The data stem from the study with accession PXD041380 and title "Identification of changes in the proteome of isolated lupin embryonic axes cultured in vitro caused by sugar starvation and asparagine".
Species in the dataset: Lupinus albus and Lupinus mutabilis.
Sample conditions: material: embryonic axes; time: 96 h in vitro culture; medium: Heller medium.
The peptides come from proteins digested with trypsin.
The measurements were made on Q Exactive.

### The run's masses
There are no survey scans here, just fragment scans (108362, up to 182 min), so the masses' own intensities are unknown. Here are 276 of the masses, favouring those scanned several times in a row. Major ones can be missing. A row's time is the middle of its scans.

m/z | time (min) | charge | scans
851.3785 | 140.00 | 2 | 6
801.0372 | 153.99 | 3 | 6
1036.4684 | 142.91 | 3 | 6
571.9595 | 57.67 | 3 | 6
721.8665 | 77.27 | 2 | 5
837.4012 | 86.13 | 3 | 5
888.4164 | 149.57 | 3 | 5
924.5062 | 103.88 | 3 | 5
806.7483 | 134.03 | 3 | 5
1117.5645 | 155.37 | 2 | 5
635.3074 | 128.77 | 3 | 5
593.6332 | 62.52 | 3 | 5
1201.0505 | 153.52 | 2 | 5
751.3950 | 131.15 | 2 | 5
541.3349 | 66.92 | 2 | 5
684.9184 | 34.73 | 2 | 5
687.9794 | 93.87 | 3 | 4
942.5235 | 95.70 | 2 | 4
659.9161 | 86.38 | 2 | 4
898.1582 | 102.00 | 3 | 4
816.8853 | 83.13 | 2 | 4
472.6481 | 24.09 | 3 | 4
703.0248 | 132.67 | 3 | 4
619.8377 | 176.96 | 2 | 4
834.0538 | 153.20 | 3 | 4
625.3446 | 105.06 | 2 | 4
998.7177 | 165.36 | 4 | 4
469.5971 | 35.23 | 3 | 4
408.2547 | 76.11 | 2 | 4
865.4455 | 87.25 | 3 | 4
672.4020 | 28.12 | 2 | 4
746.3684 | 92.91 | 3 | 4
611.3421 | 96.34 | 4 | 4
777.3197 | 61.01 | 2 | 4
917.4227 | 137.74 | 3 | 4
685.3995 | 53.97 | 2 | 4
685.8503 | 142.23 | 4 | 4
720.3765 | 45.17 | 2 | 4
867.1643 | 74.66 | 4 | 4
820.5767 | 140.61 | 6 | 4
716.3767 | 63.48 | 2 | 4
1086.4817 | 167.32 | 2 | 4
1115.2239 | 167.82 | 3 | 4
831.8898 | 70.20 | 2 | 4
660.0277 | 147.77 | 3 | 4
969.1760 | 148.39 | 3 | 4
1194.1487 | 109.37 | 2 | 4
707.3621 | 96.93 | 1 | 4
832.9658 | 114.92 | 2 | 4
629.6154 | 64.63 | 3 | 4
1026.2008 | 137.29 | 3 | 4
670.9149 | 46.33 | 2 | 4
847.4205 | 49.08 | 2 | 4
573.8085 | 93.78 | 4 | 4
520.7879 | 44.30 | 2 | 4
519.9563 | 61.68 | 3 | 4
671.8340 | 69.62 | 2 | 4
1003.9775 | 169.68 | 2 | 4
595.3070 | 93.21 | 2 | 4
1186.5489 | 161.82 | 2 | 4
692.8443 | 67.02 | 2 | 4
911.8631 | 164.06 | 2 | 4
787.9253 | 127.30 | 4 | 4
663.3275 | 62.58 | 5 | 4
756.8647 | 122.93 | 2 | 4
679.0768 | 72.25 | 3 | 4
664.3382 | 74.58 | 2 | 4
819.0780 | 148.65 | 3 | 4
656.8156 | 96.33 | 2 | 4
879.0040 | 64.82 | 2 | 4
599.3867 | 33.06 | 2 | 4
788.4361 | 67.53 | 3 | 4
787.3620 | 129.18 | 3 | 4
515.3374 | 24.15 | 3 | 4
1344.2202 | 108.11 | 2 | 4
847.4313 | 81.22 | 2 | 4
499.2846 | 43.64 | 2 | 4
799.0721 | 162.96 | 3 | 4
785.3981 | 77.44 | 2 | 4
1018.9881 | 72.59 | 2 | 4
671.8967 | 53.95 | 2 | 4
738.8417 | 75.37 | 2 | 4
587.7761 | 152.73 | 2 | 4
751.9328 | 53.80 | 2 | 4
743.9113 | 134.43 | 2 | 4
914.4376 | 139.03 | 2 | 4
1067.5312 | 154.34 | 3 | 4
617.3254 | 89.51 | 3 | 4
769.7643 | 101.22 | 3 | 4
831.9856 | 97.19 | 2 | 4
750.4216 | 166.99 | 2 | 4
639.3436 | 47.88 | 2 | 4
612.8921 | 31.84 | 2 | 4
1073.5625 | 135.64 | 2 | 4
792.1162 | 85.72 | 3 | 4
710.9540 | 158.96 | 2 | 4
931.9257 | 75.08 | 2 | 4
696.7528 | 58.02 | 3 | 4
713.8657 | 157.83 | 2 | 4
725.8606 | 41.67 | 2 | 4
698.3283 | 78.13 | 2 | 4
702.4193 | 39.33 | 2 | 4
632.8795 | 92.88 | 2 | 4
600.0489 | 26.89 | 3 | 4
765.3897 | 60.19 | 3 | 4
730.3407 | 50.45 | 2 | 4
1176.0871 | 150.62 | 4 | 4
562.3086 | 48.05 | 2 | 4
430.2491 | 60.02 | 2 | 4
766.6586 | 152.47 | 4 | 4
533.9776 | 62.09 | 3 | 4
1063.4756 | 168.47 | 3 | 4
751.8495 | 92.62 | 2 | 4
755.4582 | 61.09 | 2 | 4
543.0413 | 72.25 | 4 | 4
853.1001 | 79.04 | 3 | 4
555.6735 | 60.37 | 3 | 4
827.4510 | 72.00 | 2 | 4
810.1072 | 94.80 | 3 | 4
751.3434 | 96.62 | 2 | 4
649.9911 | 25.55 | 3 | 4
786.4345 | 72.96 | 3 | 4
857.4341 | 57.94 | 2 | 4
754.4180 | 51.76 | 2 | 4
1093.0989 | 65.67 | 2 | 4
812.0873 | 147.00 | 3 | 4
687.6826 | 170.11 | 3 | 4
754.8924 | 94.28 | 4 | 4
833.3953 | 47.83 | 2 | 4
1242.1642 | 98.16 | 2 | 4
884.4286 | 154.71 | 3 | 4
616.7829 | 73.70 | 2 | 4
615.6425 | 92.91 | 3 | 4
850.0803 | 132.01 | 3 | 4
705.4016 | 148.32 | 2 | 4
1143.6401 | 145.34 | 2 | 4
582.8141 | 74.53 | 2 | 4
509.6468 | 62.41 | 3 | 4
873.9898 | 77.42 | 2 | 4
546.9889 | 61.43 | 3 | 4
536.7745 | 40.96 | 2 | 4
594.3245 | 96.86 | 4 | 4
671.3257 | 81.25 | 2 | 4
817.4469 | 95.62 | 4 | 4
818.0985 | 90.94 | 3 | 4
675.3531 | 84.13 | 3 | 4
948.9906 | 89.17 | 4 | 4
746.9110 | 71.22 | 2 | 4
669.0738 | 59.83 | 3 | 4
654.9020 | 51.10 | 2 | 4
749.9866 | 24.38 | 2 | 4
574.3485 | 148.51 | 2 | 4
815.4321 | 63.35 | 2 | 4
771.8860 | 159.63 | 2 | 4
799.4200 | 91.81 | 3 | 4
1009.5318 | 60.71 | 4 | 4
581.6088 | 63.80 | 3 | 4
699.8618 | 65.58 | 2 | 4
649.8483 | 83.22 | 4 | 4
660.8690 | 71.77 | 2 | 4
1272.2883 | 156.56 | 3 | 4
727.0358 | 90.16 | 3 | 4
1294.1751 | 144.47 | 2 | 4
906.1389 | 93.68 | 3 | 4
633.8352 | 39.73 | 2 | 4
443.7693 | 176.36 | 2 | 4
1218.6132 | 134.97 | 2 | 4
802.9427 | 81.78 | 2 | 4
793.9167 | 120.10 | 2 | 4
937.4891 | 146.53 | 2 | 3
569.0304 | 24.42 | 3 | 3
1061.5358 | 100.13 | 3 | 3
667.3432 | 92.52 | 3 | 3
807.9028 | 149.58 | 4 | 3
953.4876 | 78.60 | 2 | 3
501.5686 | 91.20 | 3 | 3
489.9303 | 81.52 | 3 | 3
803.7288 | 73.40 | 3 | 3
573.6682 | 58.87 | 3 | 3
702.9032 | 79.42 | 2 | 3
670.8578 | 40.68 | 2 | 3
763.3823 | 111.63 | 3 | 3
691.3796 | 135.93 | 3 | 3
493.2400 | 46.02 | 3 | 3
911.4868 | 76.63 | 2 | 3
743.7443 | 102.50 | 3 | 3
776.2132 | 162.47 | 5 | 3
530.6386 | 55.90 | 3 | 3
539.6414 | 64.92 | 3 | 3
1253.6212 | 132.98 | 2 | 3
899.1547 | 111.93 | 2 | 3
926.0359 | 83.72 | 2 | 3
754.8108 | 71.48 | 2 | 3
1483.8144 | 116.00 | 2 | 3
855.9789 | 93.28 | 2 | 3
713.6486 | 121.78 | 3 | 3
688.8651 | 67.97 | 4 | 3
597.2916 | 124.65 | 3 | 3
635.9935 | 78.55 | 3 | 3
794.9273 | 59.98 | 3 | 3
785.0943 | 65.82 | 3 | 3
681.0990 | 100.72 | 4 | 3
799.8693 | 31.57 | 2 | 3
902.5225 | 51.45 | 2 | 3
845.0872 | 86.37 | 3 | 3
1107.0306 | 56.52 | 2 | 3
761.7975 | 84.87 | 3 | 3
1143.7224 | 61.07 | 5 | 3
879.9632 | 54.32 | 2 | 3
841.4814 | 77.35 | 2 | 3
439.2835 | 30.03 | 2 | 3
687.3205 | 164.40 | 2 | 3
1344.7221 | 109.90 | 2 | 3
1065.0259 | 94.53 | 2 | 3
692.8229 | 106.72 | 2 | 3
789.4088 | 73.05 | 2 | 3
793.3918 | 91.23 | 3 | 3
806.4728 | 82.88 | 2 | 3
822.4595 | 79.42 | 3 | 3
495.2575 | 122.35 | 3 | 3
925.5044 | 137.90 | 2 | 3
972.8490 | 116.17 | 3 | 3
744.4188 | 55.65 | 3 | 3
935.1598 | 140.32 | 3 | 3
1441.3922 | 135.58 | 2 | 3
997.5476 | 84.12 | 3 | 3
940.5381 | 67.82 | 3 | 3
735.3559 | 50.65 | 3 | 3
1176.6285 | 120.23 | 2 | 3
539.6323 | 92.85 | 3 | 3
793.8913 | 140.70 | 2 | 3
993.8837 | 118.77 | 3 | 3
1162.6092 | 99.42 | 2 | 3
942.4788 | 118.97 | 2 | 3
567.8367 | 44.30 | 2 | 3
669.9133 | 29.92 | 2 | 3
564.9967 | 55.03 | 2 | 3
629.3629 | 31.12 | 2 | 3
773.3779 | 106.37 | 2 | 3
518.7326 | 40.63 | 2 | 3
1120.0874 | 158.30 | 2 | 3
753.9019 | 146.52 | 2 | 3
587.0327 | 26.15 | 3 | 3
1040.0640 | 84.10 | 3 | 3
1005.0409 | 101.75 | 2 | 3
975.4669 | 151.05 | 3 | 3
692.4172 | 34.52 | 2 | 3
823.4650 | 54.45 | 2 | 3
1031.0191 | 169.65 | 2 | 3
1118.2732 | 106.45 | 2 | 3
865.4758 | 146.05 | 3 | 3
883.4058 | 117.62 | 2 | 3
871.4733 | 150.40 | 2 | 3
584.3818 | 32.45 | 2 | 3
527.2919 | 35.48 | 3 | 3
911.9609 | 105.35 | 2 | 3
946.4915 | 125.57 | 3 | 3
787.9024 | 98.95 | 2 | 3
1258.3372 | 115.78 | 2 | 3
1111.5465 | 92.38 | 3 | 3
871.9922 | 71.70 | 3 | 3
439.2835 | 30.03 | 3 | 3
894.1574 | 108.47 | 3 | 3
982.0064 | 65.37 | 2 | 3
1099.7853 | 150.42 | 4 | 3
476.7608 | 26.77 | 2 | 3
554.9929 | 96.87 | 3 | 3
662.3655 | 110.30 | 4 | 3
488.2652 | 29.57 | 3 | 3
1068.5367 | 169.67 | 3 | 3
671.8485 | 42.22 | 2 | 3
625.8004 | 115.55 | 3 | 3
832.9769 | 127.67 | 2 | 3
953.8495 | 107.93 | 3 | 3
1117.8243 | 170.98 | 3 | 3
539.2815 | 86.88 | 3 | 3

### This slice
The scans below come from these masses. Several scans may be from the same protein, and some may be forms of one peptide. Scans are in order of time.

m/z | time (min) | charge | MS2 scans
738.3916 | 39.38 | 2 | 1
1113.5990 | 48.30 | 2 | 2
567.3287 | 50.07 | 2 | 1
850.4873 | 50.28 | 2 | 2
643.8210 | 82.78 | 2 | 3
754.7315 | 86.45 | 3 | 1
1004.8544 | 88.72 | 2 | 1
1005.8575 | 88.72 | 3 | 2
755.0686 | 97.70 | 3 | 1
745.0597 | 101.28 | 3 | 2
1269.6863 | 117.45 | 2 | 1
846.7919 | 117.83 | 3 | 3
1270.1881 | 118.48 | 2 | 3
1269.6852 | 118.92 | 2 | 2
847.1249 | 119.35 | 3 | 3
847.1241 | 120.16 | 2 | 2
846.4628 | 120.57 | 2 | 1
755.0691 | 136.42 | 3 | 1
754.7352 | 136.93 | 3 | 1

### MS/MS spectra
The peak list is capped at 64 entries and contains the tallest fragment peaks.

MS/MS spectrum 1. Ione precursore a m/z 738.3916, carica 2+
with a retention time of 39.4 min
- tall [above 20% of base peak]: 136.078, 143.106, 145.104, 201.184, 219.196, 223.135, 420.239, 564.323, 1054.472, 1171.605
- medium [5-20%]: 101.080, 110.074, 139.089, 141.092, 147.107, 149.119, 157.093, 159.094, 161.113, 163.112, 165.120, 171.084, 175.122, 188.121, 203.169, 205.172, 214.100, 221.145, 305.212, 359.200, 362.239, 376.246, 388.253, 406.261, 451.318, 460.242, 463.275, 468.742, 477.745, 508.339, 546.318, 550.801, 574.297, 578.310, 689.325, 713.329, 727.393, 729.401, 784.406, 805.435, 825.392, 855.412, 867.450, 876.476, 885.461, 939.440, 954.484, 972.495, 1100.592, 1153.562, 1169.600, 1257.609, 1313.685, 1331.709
Fragment annotation:
| m/z | ion |
|---|---|
| 451.318 | y1 |
| 406.261 | b1 |
| 463.275 | b2 |
| 578.310 | b3 |
| 805.435 | b5 |
| 876.476 | b6 |
| 305.212 | tag ion |
First choice: [iTRAQ8plex]-TGDVQAC[Methylthio]K[iTRAQ8plex] (prob. 0.90)
Source protein: Dolichyl-diphosphooligosaccharide--protein glycosyltransferase subunit 1 (LLUT_LOCUS20016, A0AAV1XBL7, Lupinus luteus)

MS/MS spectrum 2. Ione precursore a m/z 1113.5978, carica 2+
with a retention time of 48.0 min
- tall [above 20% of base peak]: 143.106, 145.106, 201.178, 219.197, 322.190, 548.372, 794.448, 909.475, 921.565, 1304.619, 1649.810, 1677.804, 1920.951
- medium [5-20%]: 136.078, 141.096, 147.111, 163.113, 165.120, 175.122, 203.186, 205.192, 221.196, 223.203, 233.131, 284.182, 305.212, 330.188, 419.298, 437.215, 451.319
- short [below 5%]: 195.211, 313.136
Fragment annotation:
| m/z | ion |
|---|---|
| 451.319 | y1 |
| 548.372 | y2 |
| 921.565 | y5 |
| 794.448 | b4 |
| 909.475 | b5 |
| 1304.619 | b8 |
| 136.078 | imm Y |
| 305.212 | tag ion |
First choice: [iTRAQ8plex]-RAFDDEEHPYLPK[iTRAQ8plex] via the M+1 peak (prob. 0.80); none of these (prob. 0.20)
Source protein: Asparagine synthetase [glutamine-hydrolyzing] (Lalb_Chr10g0103401, A0A6A4PW96, Lupinus albus), if the peptide is right

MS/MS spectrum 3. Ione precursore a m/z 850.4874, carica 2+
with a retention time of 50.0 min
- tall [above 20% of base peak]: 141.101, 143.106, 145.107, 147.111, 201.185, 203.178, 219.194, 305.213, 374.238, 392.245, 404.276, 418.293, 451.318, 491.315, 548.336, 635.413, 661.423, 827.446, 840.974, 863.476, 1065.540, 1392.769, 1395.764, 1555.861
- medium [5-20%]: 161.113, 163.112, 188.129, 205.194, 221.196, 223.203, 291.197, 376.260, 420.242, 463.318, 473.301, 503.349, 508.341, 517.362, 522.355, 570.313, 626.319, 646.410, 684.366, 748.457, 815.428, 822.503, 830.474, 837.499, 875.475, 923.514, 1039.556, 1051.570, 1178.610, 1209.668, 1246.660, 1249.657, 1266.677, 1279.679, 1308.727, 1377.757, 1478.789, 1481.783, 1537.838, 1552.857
Fragment annotation:
| m/z | ion |
|---|---|
| 451.318 | y1 |
| 522.355 | y2 |
| 837.499 | y5 |
| 1039.556 | y7 |
| 1209.668 | y9 |
| 1308.727 | y10 |
| 392.245 | b1 |
| 491.315 | b2 |
| 548.336 | b3 |
| 661.423 | b4 |
| 748.457 | b5 |
| 863.476 | b6 |
| 1065.540 | b8 |
| 1178.610 | b9 |
| 1249.657 | b10 |
| 473.301 | b2-H2O |
| 463.318 | a2 |
| 305.213 | tag ion |
First choice: [iTRAQ8plex]-SVGISDSDIAK[iTRAQ8plex] (prob. 0.99)
Source protein: leucine--tRNA ligase (Lalb_Chr09g0324331, A0A6A4PZT6, Lupinus albus)

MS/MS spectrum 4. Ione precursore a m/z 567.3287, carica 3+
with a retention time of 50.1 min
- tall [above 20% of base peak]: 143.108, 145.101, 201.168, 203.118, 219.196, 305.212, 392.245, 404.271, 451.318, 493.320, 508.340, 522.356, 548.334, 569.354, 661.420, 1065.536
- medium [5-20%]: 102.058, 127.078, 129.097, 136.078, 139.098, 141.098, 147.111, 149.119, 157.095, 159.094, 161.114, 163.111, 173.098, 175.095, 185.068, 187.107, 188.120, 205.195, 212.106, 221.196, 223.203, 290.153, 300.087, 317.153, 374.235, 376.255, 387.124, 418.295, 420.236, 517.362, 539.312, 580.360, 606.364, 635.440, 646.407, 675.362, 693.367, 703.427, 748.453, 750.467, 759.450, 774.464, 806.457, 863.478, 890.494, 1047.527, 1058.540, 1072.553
The same neutral mass as scan 3, at another charge and at about the same time. The peaks in common include scan 3's b1, b3, b4, b5, b6, b8, y1 and y2.
Fragment annotation:
| m/z | ion |
|---|---|
| 451.318 | y1 |
| 522.356 | y2 |
| 635.440 | y3 |
| 750.467 | y4 |
| 392.245 | b1 |
| 548.334 | b3 |
| 661.420 | b4 |
| 748.453 | b5 |
| 863.478 | b6 |
| 1065.536 | b8 |
| 1047.527 | b8-H2O |
| 305.212 | tag ion |
First choice: [iTRAQ8plex]-SVGISDSDIAK[iTRAQ8plex] (prob. 0.99)
Source protein: leucine--tRNA ligase (Lalb_Chr09g0324331, A0A6A4PZT6, Lupinus albus)

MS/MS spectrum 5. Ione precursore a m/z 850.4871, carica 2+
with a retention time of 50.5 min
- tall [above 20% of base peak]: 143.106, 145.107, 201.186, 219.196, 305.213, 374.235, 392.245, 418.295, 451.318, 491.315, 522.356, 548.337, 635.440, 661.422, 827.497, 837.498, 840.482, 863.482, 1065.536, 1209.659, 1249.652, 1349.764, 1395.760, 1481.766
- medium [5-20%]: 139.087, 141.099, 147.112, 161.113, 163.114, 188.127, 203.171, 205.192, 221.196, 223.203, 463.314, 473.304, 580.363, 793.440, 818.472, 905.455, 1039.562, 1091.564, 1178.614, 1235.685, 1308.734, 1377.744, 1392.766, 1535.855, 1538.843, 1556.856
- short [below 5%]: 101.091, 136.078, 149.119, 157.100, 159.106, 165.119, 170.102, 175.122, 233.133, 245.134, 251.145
The same precursor as scan 3. Recurring here: that scan's b9, b10, y1, y2, y5, y7, y9 and y10.
Fragment annotation:
| m/z | ion |
|---|---|
| 451.318 | y1 |
| 522.356 | y2 |
| 635.440 | y3 |
| 837.498 | y5 |
| 1039.562 | y7 |
| 1209.659 | y9 |
| 1308.734 | y10 |
| 392.245 | b1 |
| 491.315 | b2 |
| 548.337 | b3 |
| 661.422 | b4 |
| 863.482 | b6 |
| 1065.536 | b8 |
| 1178.614 | b9 |
| 1249.652 | b10 |
| 473.304 | b2-H2O |
| 463.314 | a2 |
| 305.213 | tag ion |
First choice: [iTRAQ8plex]-SVGISDSDIAK[iTRAQ8plex] (prob. 0.99)
Source protein: leucine--tRNA ligase (Lalb_Chr09g0324331, A0A6A4PZT6, Lupinus albus)

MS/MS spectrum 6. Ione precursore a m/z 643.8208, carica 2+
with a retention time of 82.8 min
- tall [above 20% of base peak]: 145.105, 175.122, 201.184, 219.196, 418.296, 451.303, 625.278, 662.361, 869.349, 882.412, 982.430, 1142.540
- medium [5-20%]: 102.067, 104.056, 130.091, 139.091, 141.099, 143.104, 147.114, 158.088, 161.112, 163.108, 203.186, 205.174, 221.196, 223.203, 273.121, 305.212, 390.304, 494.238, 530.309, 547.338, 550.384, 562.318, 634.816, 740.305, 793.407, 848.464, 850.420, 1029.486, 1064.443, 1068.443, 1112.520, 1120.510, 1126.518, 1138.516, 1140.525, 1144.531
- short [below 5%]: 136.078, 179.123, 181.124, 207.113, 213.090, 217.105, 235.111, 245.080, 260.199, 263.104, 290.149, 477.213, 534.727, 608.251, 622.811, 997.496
Fragment annotation:
| m/z | ion |
|---|---|
| 175.122 | y1 |
| 290.149 | y2 |
| 494.238 | y4 |
| 625.278 | y5 |
| 740.305 | y6 |
| 869.349 | y7 |
| 418.296 | b1 |
| 547.338 | b2 |
| 662.361 | b3 |
| 793.407 | b4 |
| 850.420 | b5 |
| 997.496 | b6 |
| 1112.520 | b7 |
| 273.121 | y2-NH3 |
| 477.213 | y4-NH3 |
| 608.251 | y5-NH3 |
| 390.304 | a1 |
| 634.816 | parent-H2O^2 |
| 263.104 | internal-FD |
| 305.212 | tag ion |
First choice: [iTRAQ8plex]-LEDMGFDR (prob. 0.99)
Source protein: Ubiquitin receptor RAD23 (Lalb_Chr04g0257401, A0A6A4QQ98, Lupinus albus)

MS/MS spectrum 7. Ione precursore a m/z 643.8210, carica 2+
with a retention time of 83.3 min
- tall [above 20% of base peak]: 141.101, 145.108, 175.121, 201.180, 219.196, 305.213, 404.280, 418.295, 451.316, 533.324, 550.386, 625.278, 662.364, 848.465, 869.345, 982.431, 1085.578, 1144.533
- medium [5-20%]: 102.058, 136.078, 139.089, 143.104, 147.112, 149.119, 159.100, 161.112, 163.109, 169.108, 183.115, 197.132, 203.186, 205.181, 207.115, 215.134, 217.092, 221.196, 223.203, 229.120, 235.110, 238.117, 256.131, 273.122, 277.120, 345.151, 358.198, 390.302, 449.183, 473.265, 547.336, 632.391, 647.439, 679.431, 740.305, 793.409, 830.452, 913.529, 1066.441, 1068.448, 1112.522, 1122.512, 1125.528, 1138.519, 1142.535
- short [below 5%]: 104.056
The same precursor as scan 6. The peaks in common include scan 6's b2, b3, b4, b7, y1, y5, y6 and y7.
Fragment annotation:
| m/z | ion |
|---|---|
| 175.121 | y1 |
| 625.278 | y5 |
| 740.305 | y6 |
| 869.345 | y7 |
| 418.295 | b1 |
| 547.336 | b2 |
| 662.364 | b3 |
| 793.409 | b4 |
| 1112.522 | b7 |
| 273.122 | y2-NH3 |
| 390.302 | a1 |
| 104.056 | imm M |
| 305.213 | tag ion |
First choice: [iTRAQ8plex]-LEDMGFDR (prob. 0.98)
Source protein: Ubiquitin receptor RAD23 (Lalb_Chr04g0257401, A0A6A4QQ98, Lupinus albus)

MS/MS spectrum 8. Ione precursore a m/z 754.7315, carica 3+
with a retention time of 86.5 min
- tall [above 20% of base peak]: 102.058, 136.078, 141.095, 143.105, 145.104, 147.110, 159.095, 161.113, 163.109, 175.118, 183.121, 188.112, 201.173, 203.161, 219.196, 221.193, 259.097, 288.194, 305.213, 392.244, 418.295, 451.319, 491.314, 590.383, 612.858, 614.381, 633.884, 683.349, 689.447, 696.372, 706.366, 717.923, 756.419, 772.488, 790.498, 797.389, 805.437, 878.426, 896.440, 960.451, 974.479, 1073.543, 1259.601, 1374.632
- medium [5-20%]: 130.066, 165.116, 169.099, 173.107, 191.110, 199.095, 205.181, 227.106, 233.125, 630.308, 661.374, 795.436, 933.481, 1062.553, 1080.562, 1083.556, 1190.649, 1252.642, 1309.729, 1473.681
Fragment annotation:
| m/z | ion |
|---|---|
| 175.118 | y1 |
| 683.349 | y5 |
| 797.389 | y6 |
| 960.451 | y7 |
| 1073.543 | y8 |
| 1259.601 | y10 |
| 630.308 | y10^2 |
| 392.244 | b1 |
| 491.314 | b2 |
| 590.383 | b3 |
| 689.447 | b4 |
| 790.498 | b5 |
| 772.488 | b5-H2O |
| 136.078 | imm Y |
| 305.213 | tag ion |
First choice: [iTRAQ8plex]-SVVVTVNGEIYNHEELR (prob. 0.90)
Source protein: Asparagine synthetase [glutamine-hydrolyzing] (Lalb_Chr10g0103401, A0A6A4PW96, Lupinus albus)

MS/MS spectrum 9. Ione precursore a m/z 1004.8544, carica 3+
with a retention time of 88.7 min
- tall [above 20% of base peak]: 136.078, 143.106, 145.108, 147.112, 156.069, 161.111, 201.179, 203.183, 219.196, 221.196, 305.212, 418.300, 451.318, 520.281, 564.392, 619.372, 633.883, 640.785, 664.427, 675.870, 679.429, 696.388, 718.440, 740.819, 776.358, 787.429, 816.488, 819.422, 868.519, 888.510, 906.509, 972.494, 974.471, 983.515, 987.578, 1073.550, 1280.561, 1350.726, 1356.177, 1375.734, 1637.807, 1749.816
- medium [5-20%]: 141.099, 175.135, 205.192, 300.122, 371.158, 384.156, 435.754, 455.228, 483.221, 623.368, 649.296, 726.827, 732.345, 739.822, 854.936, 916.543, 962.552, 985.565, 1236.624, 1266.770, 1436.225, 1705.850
Fragment annotation:
| m/z | ion |
|---|---|
| 451.318 | y1 |
| 679.429 | y3 |
| 816.488 | y4 |
| 1637.807 | y11 |
| 854.936 | y12^2 |
| 619.372 | b4 |
| 718.440 | b5 |
| 906.509 | b7 |
| 1375.734 | b12 |
| 888.510 | b7-H2O |
| 987.578 | b8-H2O |
| 983.515 | parent-CH4SO^3 |
| 371.158 | internal-PSDA |
| 136.078 | imm Y |
| 305.212 | tag ion |
First choice: [iTRAQ8plex]-GTGVVTSVPSDAPDDYM[Oxidation]ALHDLK[iTRAQ8plex] (prob. 0.90)
Source protein: leucine--tRNA ligase (Lalb_Chr09g0324331, A0A6A4PZT6, Lupinus albus)

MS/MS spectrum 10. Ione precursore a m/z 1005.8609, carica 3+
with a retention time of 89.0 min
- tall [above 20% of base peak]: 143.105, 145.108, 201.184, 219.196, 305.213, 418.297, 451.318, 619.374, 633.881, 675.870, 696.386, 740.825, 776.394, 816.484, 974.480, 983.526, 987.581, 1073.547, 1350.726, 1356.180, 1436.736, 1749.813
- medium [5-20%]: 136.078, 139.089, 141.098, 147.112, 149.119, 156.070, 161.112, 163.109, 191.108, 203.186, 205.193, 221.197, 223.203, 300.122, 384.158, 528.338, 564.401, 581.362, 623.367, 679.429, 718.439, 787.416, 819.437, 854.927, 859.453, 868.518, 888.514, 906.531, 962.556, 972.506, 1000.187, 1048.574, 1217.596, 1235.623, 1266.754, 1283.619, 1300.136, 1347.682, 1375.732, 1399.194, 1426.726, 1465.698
Fragment annotation:
| m/z | ion |
|---|---|
| 451.318 | y1 |
| 564.401 | y2 |
| 679.429 | y3 |
| 816.484 | y4 |
| 854.927 | y12^2 |
| 619.374 | b4 |
| 718.439 | b5 |
| 1375.732 | b12 |
| 888.514 | b7-H2O |
| 987.581 | b8-H2O |
| 136.078 | imm Y |
| 305.213 | tag ion |
First choice: [iTRAQ8plex]-GTGVVTSVPSDAPDDYM[Oxidation]ALHDLK[iTRAQ8plex] via the M+3 peak (prob. 0.90)
Source protein: leucine--tRNA ligase (Lalb_Chr09g0324331, A0A6A4PZT6, Lupinus albus)

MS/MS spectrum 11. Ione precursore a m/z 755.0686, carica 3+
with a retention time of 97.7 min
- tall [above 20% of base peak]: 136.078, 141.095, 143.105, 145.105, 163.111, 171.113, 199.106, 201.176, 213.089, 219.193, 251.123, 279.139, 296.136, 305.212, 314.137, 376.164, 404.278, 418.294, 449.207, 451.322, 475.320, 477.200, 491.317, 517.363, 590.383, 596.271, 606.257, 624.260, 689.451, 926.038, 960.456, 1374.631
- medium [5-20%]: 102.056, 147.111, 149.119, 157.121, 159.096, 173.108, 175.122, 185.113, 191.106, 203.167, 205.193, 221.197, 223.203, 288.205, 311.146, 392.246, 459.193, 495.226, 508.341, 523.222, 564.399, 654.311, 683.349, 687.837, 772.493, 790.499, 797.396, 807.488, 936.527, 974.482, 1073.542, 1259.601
Against scan 8, the neutral mass is about 1.01 Da heavier. The peaks in common include that scan's b4, b5, y1, y5, y6, y7, y8 and y10.
Fragment annotation:
| m/z | ion |
|---|---|
| 175.122 | y1 |
| 288.205 | y2 |
| 683.349 | y5 |
| 797.396 | y6 |
| 960.456 | y7 |
| 1073.542 | y8 |
| 1259.601 | y10 |
| 1374.631 | y11 |
| 392.246 | b1 |
| 491.317 | b2 |
| 590.383 | b3 |
| 689.451 | b4 |
| 790.499 | b5 |
| 772.493 | b5-H2O |
| 102.056 | imm E |
| 136.078 | imm Y |
| 305.212 | tag ion |
First choice: [iTRAQ8plex]-SVVVTVN[Deamidated]GEIYNHEELR (prob. 0.98)
Source protein: Asparagine synthetase [glutamine-hydrolyzing] (Lalb_Chr10g0103401, A0A6A4PW96, Lupinus albus)

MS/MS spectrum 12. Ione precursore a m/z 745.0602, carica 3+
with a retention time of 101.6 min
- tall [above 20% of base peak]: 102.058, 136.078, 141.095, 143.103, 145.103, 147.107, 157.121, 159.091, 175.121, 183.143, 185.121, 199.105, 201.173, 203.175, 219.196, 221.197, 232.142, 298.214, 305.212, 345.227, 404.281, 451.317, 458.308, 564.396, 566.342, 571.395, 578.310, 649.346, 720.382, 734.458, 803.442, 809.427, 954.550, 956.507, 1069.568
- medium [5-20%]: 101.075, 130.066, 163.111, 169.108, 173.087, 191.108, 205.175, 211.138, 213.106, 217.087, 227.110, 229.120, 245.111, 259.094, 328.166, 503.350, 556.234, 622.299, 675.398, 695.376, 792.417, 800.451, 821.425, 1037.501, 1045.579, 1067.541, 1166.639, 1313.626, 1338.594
Fragment annotation:
| m/z | ion |
|---|---|
| 451.317 | y1 |
| 566.342 | y2 |
| 695.376 | y3 |
| 809.427 | y4 |
| 956.507 | y5 |
| 1069.568 | y6 |
| 1166.639 | y7 |
| 298.214 | b3 |
| 1067.541 | b11 |
| 792.417 | y4-NH3 |
| 305.212 | tag ion |
First choice: LAIVDPASGDQPLFNEDK[iTRAQ8plex] (prob. 0.90)
Source protein: Asparagine synthetase [glutamine-hydrolyzing] (Lalb_Chr10g0103401, A0A6A4PW96, Lupinus albus)

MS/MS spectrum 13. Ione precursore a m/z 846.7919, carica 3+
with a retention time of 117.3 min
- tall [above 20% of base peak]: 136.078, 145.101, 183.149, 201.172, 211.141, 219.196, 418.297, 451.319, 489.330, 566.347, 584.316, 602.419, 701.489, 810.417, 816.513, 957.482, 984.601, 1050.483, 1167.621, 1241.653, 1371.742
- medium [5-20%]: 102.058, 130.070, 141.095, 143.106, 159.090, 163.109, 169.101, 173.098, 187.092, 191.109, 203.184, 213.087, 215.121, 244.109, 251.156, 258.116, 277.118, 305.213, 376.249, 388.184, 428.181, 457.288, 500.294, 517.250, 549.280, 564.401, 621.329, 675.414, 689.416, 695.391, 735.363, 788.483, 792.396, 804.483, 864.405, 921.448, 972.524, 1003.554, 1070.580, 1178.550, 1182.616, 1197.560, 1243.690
Relative to scan 12, this peptide measures about 305.20 Da heavier. Recurring here: scan 12's y1, y2 and y3.
Fragment annotation:
| m/z | ion |
|---|---|
| 451.319 | y1 |
| 566.347 | y2 |
| 695.391 | y3 |
| 810.417 | y4 |
| 957.482 | y5 |
| 1070.580 | y6 |
| 1167.621 | y7 |
| 584.316 | y7^2 |
| 418.297 | b1 |
| 489.330 | b2 |
| 602.419 | b3 |
| 701.489 | b4 |
| 816.513 | b5 |
| 984.601 | b7 |
| 1243.690 | b10 |
| 1371.742 | b11 |
| 792.396 | y4-H2O |
| 213.087 | internal-DP |
| 428.181 | internal-PASGD |
| 305.213 | tag ion |
First choice: [iTRAQ8plex]-LAIVDPASGDQPLFN[Deamidated]EDK[iTRAQ8plex] (prob. 0.99)
Source protein: Asparagine synthetase [glutamine-hydrolyzing] (Lalb_Chr10g0103401, A0A6A4PW96, Lupinus albus)

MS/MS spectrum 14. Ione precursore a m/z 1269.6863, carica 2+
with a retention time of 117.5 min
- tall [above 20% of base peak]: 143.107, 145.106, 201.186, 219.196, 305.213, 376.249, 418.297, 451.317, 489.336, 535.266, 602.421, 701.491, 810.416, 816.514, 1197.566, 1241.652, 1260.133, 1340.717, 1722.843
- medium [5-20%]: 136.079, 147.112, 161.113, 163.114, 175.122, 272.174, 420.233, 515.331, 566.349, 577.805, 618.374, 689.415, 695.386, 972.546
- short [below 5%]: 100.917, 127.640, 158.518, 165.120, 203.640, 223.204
Same neutral mass as scan 13, at another charge and at about the same time. Recurring here: scan 13's b2, b3, b4, b5, y1, y2, y3 and y4.
Fragment annotation:
| m/z | ion |
|---|---|
| 451.317 | y1 |
| 566.349 | y2 |
| 695.386 | y3 |
| 810.416 | y4 |
| 1722.843 | y13 |
| 418.297 | b1 |
| 489.336 | b2 |
| 602.421 | b3 |
| 701.491 | b4 |
| 816.514 | b5 |
| 305.213 | tag ion |
First choice: [iTRAQ8plex]-LAIVDPASGDQPLFN[Deamidated]EDK[iTRAQ8plex] (prob. 0.90)
Source protein: Asparagine synthetase [glutamine-hydrolyzing] (Lalb_Chr10g0103401, A0A6A4PW96, Lupinus albus)

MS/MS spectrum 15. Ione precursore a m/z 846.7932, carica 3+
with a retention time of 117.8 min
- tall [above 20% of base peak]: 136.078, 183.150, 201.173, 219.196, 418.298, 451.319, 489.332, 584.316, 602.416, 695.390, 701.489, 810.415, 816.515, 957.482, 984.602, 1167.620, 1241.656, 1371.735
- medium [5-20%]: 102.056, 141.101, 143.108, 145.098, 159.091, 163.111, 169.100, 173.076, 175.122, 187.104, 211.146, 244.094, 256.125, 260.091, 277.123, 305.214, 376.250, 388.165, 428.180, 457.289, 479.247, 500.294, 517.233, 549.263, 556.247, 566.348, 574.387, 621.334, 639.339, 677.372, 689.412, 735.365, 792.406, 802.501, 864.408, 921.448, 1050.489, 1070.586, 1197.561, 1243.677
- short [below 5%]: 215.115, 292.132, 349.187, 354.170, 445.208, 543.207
Same neutral mass as scan 14, at another charge and at about the same time. The peaks in common include that scan's b2, b3, b4, b5, y1, y2, y3 and y4.
Fragment annotation:
| m/z | ion |
|---|---|
| 451.319 | y1 |
| 566.348 | y2 |
| 695.390 | y3 |
| 810.415 | y4 |
| 957.482 | y5 |
| 479.247 | y5^2 |
| 1167.620 | y7 |
| 584.316 | y7^2 |
| 418.298 | b1 |
| 489.332 | b2 |
| 602.416 | b3 |
| 701.489 | b4 |
| 816.515 | b5 |
| 984.602 | b7 |
| 1243.677 | b10 |
| 1371.735 | b11 |
| 677.372 | y3-H2O |
| 792.406 | y4-H2O |
| 639.339 | y8-H2O^2 |
| 183.150 | internal-PL-CO |
| 211.146 | internal-PL |
| 244.094 | internal-DQ |
| 260.091 | internal-SGD |
| 428.180 | internal-PASGD |
| 102.056 | imm E |
| 305.214 | tag ion |
First choice: [iTRAQ8plex]-LAIVDPASGDQPLFN[Deamidated]EDK[iTRAQ8plex] (prob. 0.99)
Source protein: Asparagine synthetase [glutamine-hydrolyzing] (Lalb_Chr10g0103401, A0A6A4PW96, Lupinus albus)

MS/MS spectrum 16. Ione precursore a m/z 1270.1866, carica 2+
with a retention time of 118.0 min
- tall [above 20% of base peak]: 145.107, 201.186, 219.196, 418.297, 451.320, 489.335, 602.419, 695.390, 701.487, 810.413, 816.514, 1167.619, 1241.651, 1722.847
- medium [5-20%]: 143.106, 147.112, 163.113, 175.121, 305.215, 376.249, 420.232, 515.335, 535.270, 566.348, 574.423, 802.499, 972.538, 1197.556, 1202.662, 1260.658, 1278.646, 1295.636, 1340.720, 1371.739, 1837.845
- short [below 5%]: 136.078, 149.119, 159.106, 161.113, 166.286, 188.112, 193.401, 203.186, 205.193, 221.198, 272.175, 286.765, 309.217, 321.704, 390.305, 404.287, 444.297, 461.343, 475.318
Fragment annotation:
| m/z | ion |
|---|---|
| 451.320 | y1 |
| 566.348 | y2 |
| 695.390 | y3 |
| 810.413 | y4 |
| 1167.619 | y7 |
| 1722.847 | y13 |
| 418.297 | b1 |
| 489.335 | b2 |
| 602.419 | b3 |
| 701.487 | b4 |
| 816.514 | b5 |
| 1371.739 | b11 |
| 1278.646 | y8-NH3 |
| 390.305 | a1 |
| 461.343 | a2 |
| 574.423 | a3 |
| 305.215 | tag ion |
First choice: [iTRAQ8plex]-LAIVDPASGDQPLFN[Deamidated]EDK[iTRAQ8plex] via the M+1 peak (prob. 0.90)
Source protein: Asparagine synthetase [glutamine-hydrolyzing] (Lalb_Chr10g0103401, A0A6A4PW96, Lupinus albus)

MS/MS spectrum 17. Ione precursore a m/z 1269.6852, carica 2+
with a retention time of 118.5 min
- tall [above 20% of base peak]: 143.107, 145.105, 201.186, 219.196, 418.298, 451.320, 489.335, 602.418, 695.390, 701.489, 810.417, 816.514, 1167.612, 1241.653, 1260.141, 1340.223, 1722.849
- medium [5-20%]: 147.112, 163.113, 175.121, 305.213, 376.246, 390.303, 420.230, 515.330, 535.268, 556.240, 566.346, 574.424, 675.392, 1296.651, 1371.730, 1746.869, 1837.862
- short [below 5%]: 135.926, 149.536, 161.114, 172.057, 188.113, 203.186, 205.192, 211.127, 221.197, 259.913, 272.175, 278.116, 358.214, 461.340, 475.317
Same neutral mass as scan 15, in a different charge state. The peaks in common include scan 15's b4, b5, b11, y1, y2, y3, y4 and y7.
Fragment annotation:
| m/z | ion |
|---|---|
| 451.320 | y1 |
| 566.346 | y2 |
| 695.390 | y3 |
| 810.417 | y4 |
| 1167.612 | y7 |
| 1722.849 | y13 |
| 1837.862 | y14 |
| 418.298 | b1 |
| 489.335 | b2 |
| 602.418 | b3 |
| 701.489 | b4 |
| 816.514 | b5 |
| 1371.730 | b11 |
| 390.303 | a1 |
| 461.340 | a2 |
| 574.424 | a3 |
| 358.214 | internal-PLF |
| 556.240 | internal-PASGDQ |
| 305.213 | tag ion |
First choice: [iTRAQ8plex]-LAIVDPASGDQPLFN[Deamidated]EDK[iTRAQ8plex] (prob. 0.99)
Source protein: Asparagine synthetase [glutamine-hydrolyzing] (Lalb_Chr10g0103401, A0A6A4PW96, Lupinus albus)

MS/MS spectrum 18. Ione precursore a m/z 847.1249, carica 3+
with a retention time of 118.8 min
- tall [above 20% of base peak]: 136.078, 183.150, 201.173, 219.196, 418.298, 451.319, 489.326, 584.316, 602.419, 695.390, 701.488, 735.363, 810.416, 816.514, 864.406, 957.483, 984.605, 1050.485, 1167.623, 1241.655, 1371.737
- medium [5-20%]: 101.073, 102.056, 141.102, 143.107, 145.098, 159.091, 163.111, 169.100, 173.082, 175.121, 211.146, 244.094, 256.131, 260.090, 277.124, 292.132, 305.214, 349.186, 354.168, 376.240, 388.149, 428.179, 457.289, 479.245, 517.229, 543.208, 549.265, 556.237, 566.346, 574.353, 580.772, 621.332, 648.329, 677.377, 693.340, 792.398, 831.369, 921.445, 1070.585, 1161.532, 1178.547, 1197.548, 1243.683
Fragment annotation:
| m/z | ion |
|---|---|
| 451.319 | y1 |
| 566.346 | y2 |
| 695.390 | y3 |
| 810.416 | y4 |
| 957.483 | y5 |
| 479.245 | y5^2 |
| 1167.623 | y7 |
| 584.316 | y7^2 |
| 418.298 | b1 |
| 602.419 | b3 |
| 701.488 | b4 |
| 816.514 | b5 |
| 984.605 | b7 |
| 1243.683 | b10 |
| 1371.737 | b11 |
| 677.377 | y3-H2O |
| 792.398 | y4-H2O |
| 183.150 | internal-PL-CO |
| 211.146 | internal-PL |
| 244.094 | internal-DQ |
| 256.131 | internal-PAS |
| 260.090 | internal-SGD |
| 388.149 | internal-SGDQ |
| 428.179 | internal-PASGD |
| 556.237 | internal-PASGDQ |
| 102.056 | imm E |
| 305.214 | tag ion |
First choice: [iTRAQ8plex]-LAIVDPASGDQPLFN[Deamidated]EDK[iTRAQ8plex] via the M+1 peak (prob. 0.90)
Source protein: Asparagine synthetase [glutamine-hydrolyzing] (Lalb_Chr10g0103401, A0A6A4PW96, Lupinus albus)

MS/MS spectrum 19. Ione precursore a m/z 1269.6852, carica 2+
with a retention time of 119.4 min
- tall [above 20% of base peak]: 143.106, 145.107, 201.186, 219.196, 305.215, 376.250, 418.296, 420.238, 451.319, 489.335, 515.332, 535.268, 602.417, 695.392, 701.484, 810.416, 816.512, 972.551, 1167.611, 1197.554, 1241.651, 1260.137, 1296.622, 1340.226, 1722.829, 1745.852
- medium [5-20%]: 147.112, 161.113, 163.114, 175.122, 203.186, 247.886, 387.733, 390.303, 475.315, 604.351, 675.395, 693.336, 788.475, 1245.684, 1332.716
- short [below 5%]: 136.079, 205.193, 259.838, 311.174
The same precursor as scan 17. Recurring here: scan 17's b3, b4, b5, y1, y3, y4, y7 and y13.
Fragment annotation:
| m/z | ion |
|---|---|
| 451.319 | y1 |
| 695.392 | y3 |
| 810.416 | y4 |
| 1167.611 | y7 |
| 1722.829 | y13 |
| 418.296 | b1 |
| 489.335 | b2 |
| 602.417 | b3 |
| 701.484 | b4 |
| 816.512 | b5 |
| 390.303 | a1 |
| 305.215 | tag ion |
First choice: [iTRAQ8plex]-LAIVDPASGDQPLFN[Deamidated]EDK[iTRAQ8plex] (prob. 0.99)
Source protein: Asparagine synthetase [glutamine-hydrolyzing] (Lalb_Chr10g0103401, A0A6A4PW96, Lupinus albus)

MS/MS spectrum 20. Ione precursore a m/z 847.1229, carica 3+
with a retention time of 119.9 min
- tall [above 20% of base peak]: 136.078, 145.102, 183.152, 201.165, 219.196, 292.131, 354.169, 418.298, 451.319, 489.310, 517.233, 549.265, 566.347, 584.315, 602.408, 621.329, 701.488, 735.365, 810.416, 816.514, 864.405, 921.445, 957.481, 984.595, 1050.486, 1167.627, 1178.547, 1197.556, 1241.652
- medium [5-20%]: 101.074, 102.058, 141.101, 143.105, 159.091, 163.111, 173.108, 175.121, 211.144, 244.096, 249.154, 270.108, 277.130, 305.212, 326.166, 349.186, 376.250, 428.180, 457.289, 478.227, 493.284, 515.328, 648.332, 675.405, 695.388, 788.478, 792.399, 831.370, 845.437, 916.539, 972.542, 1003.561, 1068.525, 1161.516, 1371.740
Fragment annotation:
| m/z | ion |
|---|---|
| 451.319 | y1 |
| 566.347 | y2 |
| 695.388 | y3 |
| 810.416 | y4 |
| 957.481 | y5 |
| 1167.627 | y7 |
| 584.315 | y7^2 |
| 418.298 | b1 |
| 701.488 | b4 |
| 816.514 | b5 |
| 984.595 | b7 |
| 1371.740 | b11 |
| 792.399 | y4-H2O |
| 428.180 | internal-PASGD |
| 305.212 | tag ion |
First choice: [iTRAQ8plex]-LAIVDPASGDQPLFN[Deamidated]EDK[iTRAQ8plex] via the M+1 peak (prob. 0.90)
Source protein: Asparagine synthetase [glutamine-hydrolyzing] (Lalb_Chr10g0103401, A0A6A4PW96, Lupinus albus)

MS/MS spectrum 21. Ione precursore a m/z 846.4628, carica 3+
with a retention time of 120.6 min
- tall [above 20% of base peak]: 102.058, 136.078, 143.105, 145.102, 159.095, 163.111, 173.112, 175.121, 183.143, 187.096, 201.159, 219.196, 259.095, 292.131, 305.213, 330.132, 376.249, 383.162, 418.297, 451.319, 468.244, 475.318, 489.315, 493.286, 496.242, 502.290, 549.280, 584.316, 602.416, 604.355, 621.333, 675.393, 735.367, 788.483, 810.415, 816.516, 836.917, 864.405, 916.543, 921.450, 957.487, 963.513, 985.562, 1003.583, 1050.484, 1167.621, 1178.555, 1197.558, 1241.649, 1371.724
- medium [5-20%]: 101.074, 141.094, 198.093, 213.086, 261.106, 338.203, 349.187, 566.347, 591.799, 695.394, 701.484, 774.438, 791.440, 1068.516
Against scan 12, this peptide measures about 304.21 Da heavier. The peaks in common include scan 12's y1 and y2. Shifted by that mass: scan 12's b3 to 602.416, b11 to 1371.724.
Fragment annotation:
| m/z | ion |
|---|---|
| 451.319 | y1 |
| 566.347 | y2 |
| 695.394 | y3 |
| 418.297 | b1 |
| 602.416 | b3 |
| 701.484 | b4 |
| 816.516 | b5 |
| 1371.724 | b11 |
| 305.213 | tag ion |
First choice: [iTRAQ8plex]-LAIVDPASGDQPLFNEDK[iTRAQ8plex] (prob. 0.90)
Source protein: Asparagine synthetase [glutamine-hydrolyzing] (Lalb_Chr10g0103401, A0A6A4PW96, Lupinus albus)

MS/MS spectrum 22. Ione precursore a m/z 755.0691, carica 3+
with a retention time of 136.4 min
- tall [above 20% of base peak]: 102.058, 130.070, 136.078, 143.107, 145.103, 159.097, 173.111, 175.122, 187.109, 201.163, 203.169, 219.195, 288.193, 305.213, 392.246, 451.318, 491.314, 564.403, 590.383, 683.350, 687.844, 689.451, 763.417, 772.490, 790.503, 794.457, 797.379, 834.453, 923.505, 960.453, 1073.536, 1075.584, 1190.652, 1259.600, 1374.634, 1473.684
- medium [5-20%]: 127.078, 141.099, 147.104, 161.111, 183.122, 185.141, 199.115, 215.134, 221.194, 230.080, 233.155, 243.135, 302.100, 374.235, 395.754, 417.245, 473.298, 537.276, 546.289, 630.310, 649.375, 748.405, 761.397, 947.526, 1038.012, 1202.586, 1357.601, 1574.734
The same precursor as scan 11, but 39 min later. The peaks in common include scan 11's b5, y1, y5, y6, y7, y8, y10 and y11.
Fragment annotation:
| m/z | ion |
|---|---|
| 175.122 | y1 |
| 417.245 | y3 |
| 546.289 | y4 |
| 683.350 | y5 |
| 797.379 | y6 |
| 960.453 | y7 |
| 1073.536 | y8 |
| 537.276 | y8^2 |
| 1202.586 | y9 |
| 1259.600 | y10 |
| 630.310 | y10^2 |
| 1374.634 | y11 |
| 1473.684 | y12 |
| 1574.734 | y13 |
| 392.246 | b1 |
| 491.314 | b2 |
| 590.383 | b3 |
| 689.451 | b4 |
| 790.503 | b5 |
| 1190.652 | b9 |
| 1357.601 | y11-NH3 |
| 473.298 | b2-H2O |
| 772.490 | b5-H2O |
| 243.135 | internal-EI |
| 302.100 | internal-N[Deamidated]GE |
| 136.078 | imm Y |
| 305.213 | tag ion |
First choice: [iTRAQ8plex]-SVVVTVN[Deamidated]GEIYNHEELR (prob. 0.99)
Source protein: Asparagine synthetase [glutamine-hydrolyzing] (Lalb_Chr10g0103401, A0A6A4PW96, Lupinus albus)

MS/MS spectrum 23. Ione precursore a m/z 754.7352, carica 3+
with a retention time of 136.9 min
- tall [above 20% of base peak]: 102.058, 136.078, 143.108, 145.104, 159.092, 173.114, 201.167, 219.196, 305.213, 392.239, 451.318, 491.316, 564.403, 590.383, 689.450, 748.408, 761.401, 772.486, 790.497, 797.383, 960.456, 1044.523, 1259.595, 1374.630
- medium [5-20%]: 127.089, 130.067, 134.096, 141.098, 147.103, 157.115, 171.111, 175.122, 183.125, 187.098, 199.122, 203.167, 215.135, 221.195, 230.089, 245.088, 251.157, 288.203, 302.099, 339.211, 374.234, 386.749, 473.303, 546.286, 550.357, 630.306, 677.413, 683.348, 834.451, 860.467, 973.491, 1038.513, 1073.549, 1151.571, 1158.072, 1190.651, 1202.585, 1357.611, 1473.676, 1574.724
Same precursor as scan 8, but 50 min later. Recurring here: scan 8's b5, y1, y5, y6, y7, y8, y10 and y10^2.
Fragment annotation:
| m/z | ion |
|---|---|
| 175.122 | y1 |
| 288.203 | y2 |
| 546.286 | y4 |
| 683.348 | y5 |
| 797.383 | y6 |
| 960.456 | y7 |
| 1073.549 | y8 |
| 1202.585 | y9 |
| 1259.595 | y10 |
| 630.306 | y10^2 |
| 392.239 | b1 |
| 491.316 | b2 |
| 590.383 | b3 |
| 689.450 | b4 |
| 790.497 | b5 |
| 473.303 | b2-H2O |
| 772.486 | b5-H2O |
| 136.078 | imm Y |
| 305.213 | tag ion |
First choice: [iTRAQ8plex]-SVVVTVNGEIYNHEELR (prob. 0.99)
Source protein: Asparagine synthetase [glutamine-hydrolyzing] (Lalb_Chr10g0103401, A0A6A4PW96, Lupinus albus)

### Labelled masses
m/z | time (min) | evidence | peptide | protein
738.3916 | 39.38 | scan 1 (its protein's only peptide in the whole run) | [iTRAQ8plex]-TGDVQAC[Methylthio]K[iTRAQ8plex] | Dolichyl-diphosphooligosaccharide--protein glycosyltransferase subunit 1 (A0AAV1XBL7) (rests on one peptide)
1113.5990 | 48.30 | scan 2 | [iTRAQ8plex]-RAFDDEEHPYLPK[iTRAQ8plex] via the M+1 peak (uncertain) | Asparagine synthetase [glutamine-hydrolyzing] (A0A6A4PW96), if the peptide is right
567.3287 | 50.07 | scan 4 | [iTRAQ8plex]-SVGISDSDIAK[iTRAQ8plex] | leucine--tRNA ligase (A0A6A4PZT6)
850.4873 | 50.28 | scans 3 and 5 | [iTRAQ8plex]-SVGISDSDIAK[iTRAQ8plex] | leucine--tRNA ligase (A0A6A4PZT6)
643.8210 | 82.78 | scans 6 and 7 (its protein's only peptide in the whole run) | [iTRAQ8plex]-LEDMGFDR | Ubiquitin receptor RAD23 (A0A6A4QQ98) (rests on one peptide)
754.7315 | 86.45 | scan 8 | [iTRAQ8plex]-SVVVTVNGEIYNHEELR | Asparagine synthetase [glutamine-hydrolyzing] (A0A6A4PW96)
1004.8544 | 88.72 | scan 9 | [iTRAQ8plex]-GTGVVTSVPSDAPDDYM[Oxidation]ALHDLK[iTRAQ8plex] | leucine--tRNA ligase (A0A6A4PZT6)
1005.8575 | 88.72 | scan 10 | [iTRAQ8plex]-GTGVVTSVPSDAPDDYM[Oxidation]ALHDLK[iTRAQ8plex] via the M+3 peak | leucine--tRNA ligase (A0A6A4PZT6)
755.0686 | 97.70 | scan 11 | [iTRAQ8plex]-SVVVTVN[Deamidated]GEIYNHEELR | Asparagine synthetase [glutamine-hydrolyzing] (A0A6A4PW96)
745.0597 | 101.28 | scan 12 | LAIVDPASGDQPLFNEDK[iTRAQ8plex] | Asparagine synthetase [glutamine-hydrolyzing] (A0A6A4PW96)
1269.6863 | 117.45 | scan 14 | [iTRAQ8plex]-LAIVDPASGDQPLFN[Deamidated]EDK[iTRAQ8plex] | Asparagine synthetase [glutamine-hydrolyzing] (A0A6A4PW96)
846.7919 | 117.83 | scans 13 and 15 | [iTRAQ8plex]-LAIVDPASGDQPLFN[Deamidated]EDK[iTRAQ8plex] | Asparagine synthetase [glutamine-hydrolyzing] (A0A6A4PW96)
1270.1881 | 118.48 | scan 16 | [iTRAQ8plex]-LAIVDPASGDQPLFN[Deamidated]EDK[iTRAQ8plex] via the M+1 peak | Asparagine synthetase [glutamine-hydrolyzing] (A0A6A4PW96)
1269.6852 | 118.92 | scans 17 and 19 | [iTRAQ8plex]-LAIVDPASGDQPLFN[Deamidated]EDK[iTRAQ8plex] | Asparagine synthetase [glutamine-hydrolyzing] (A0A6A4PW96)
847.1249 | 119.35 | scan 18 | [iTRAQ8plex]-LAIVDPASGDQPLFN[Deamidated]EDK[iTRAQ8plex] via the M+1 peak | Asparagine synthetase [glutamine-hydrolyzing] (A0A6A4PW96)
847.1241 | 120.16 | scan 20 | [iTRAQ8plex]-LAIVDPASGDQPLFN[Deamidated]EDK[iTRAQ8plex] via the M+1 peak | Asparagine synthetase [glutamine-hydrolyzing] (A0A6A4PW96)
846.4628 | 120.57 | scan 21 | [iTRAQ8plex]-LAIVDPASGDQPLFNEDK[iTRAQ8plex] | Asparagine synthetase [glutamine-hydrolyzing] (A0A6A4PW96)
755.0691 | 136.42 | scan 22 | [iTRAQ8plex]-SVVVTVN[Deamidated]GEIYNHEELR | Asparagine synthetase [glutamine-hydrolyzing] (A0A6A4PW96)
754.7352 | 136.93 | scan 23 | [iTRAQ8plex]-SVVVTVNGEIYNHEELR | Asparagine synthetase [glutamine-hydrolyzing] (A0A6A4PW96)

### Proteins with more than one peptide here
- Scans 3, 4, 5, 9 and 10: 2 peptides of leucine--tRNA ligase (Lalb_Chr09g0324331, A0A6A4PZT6, Lupinus albus). These scans cover residues 197-207 and 419-441 of its 1106 residues.
- Scans 8, 11, 12, 13, 14, 15, 16, 17, 18, 19, 20, 21, 22 and 23: 2 peptides of Asparagine synthetase [glutamine-hydrolyzing] (Lalb_Chr10g0103401, A0A6A4PW96, Lupinus albus). These scans cover residues 51-85 of its 583 residues. Scan 2 may belong here too.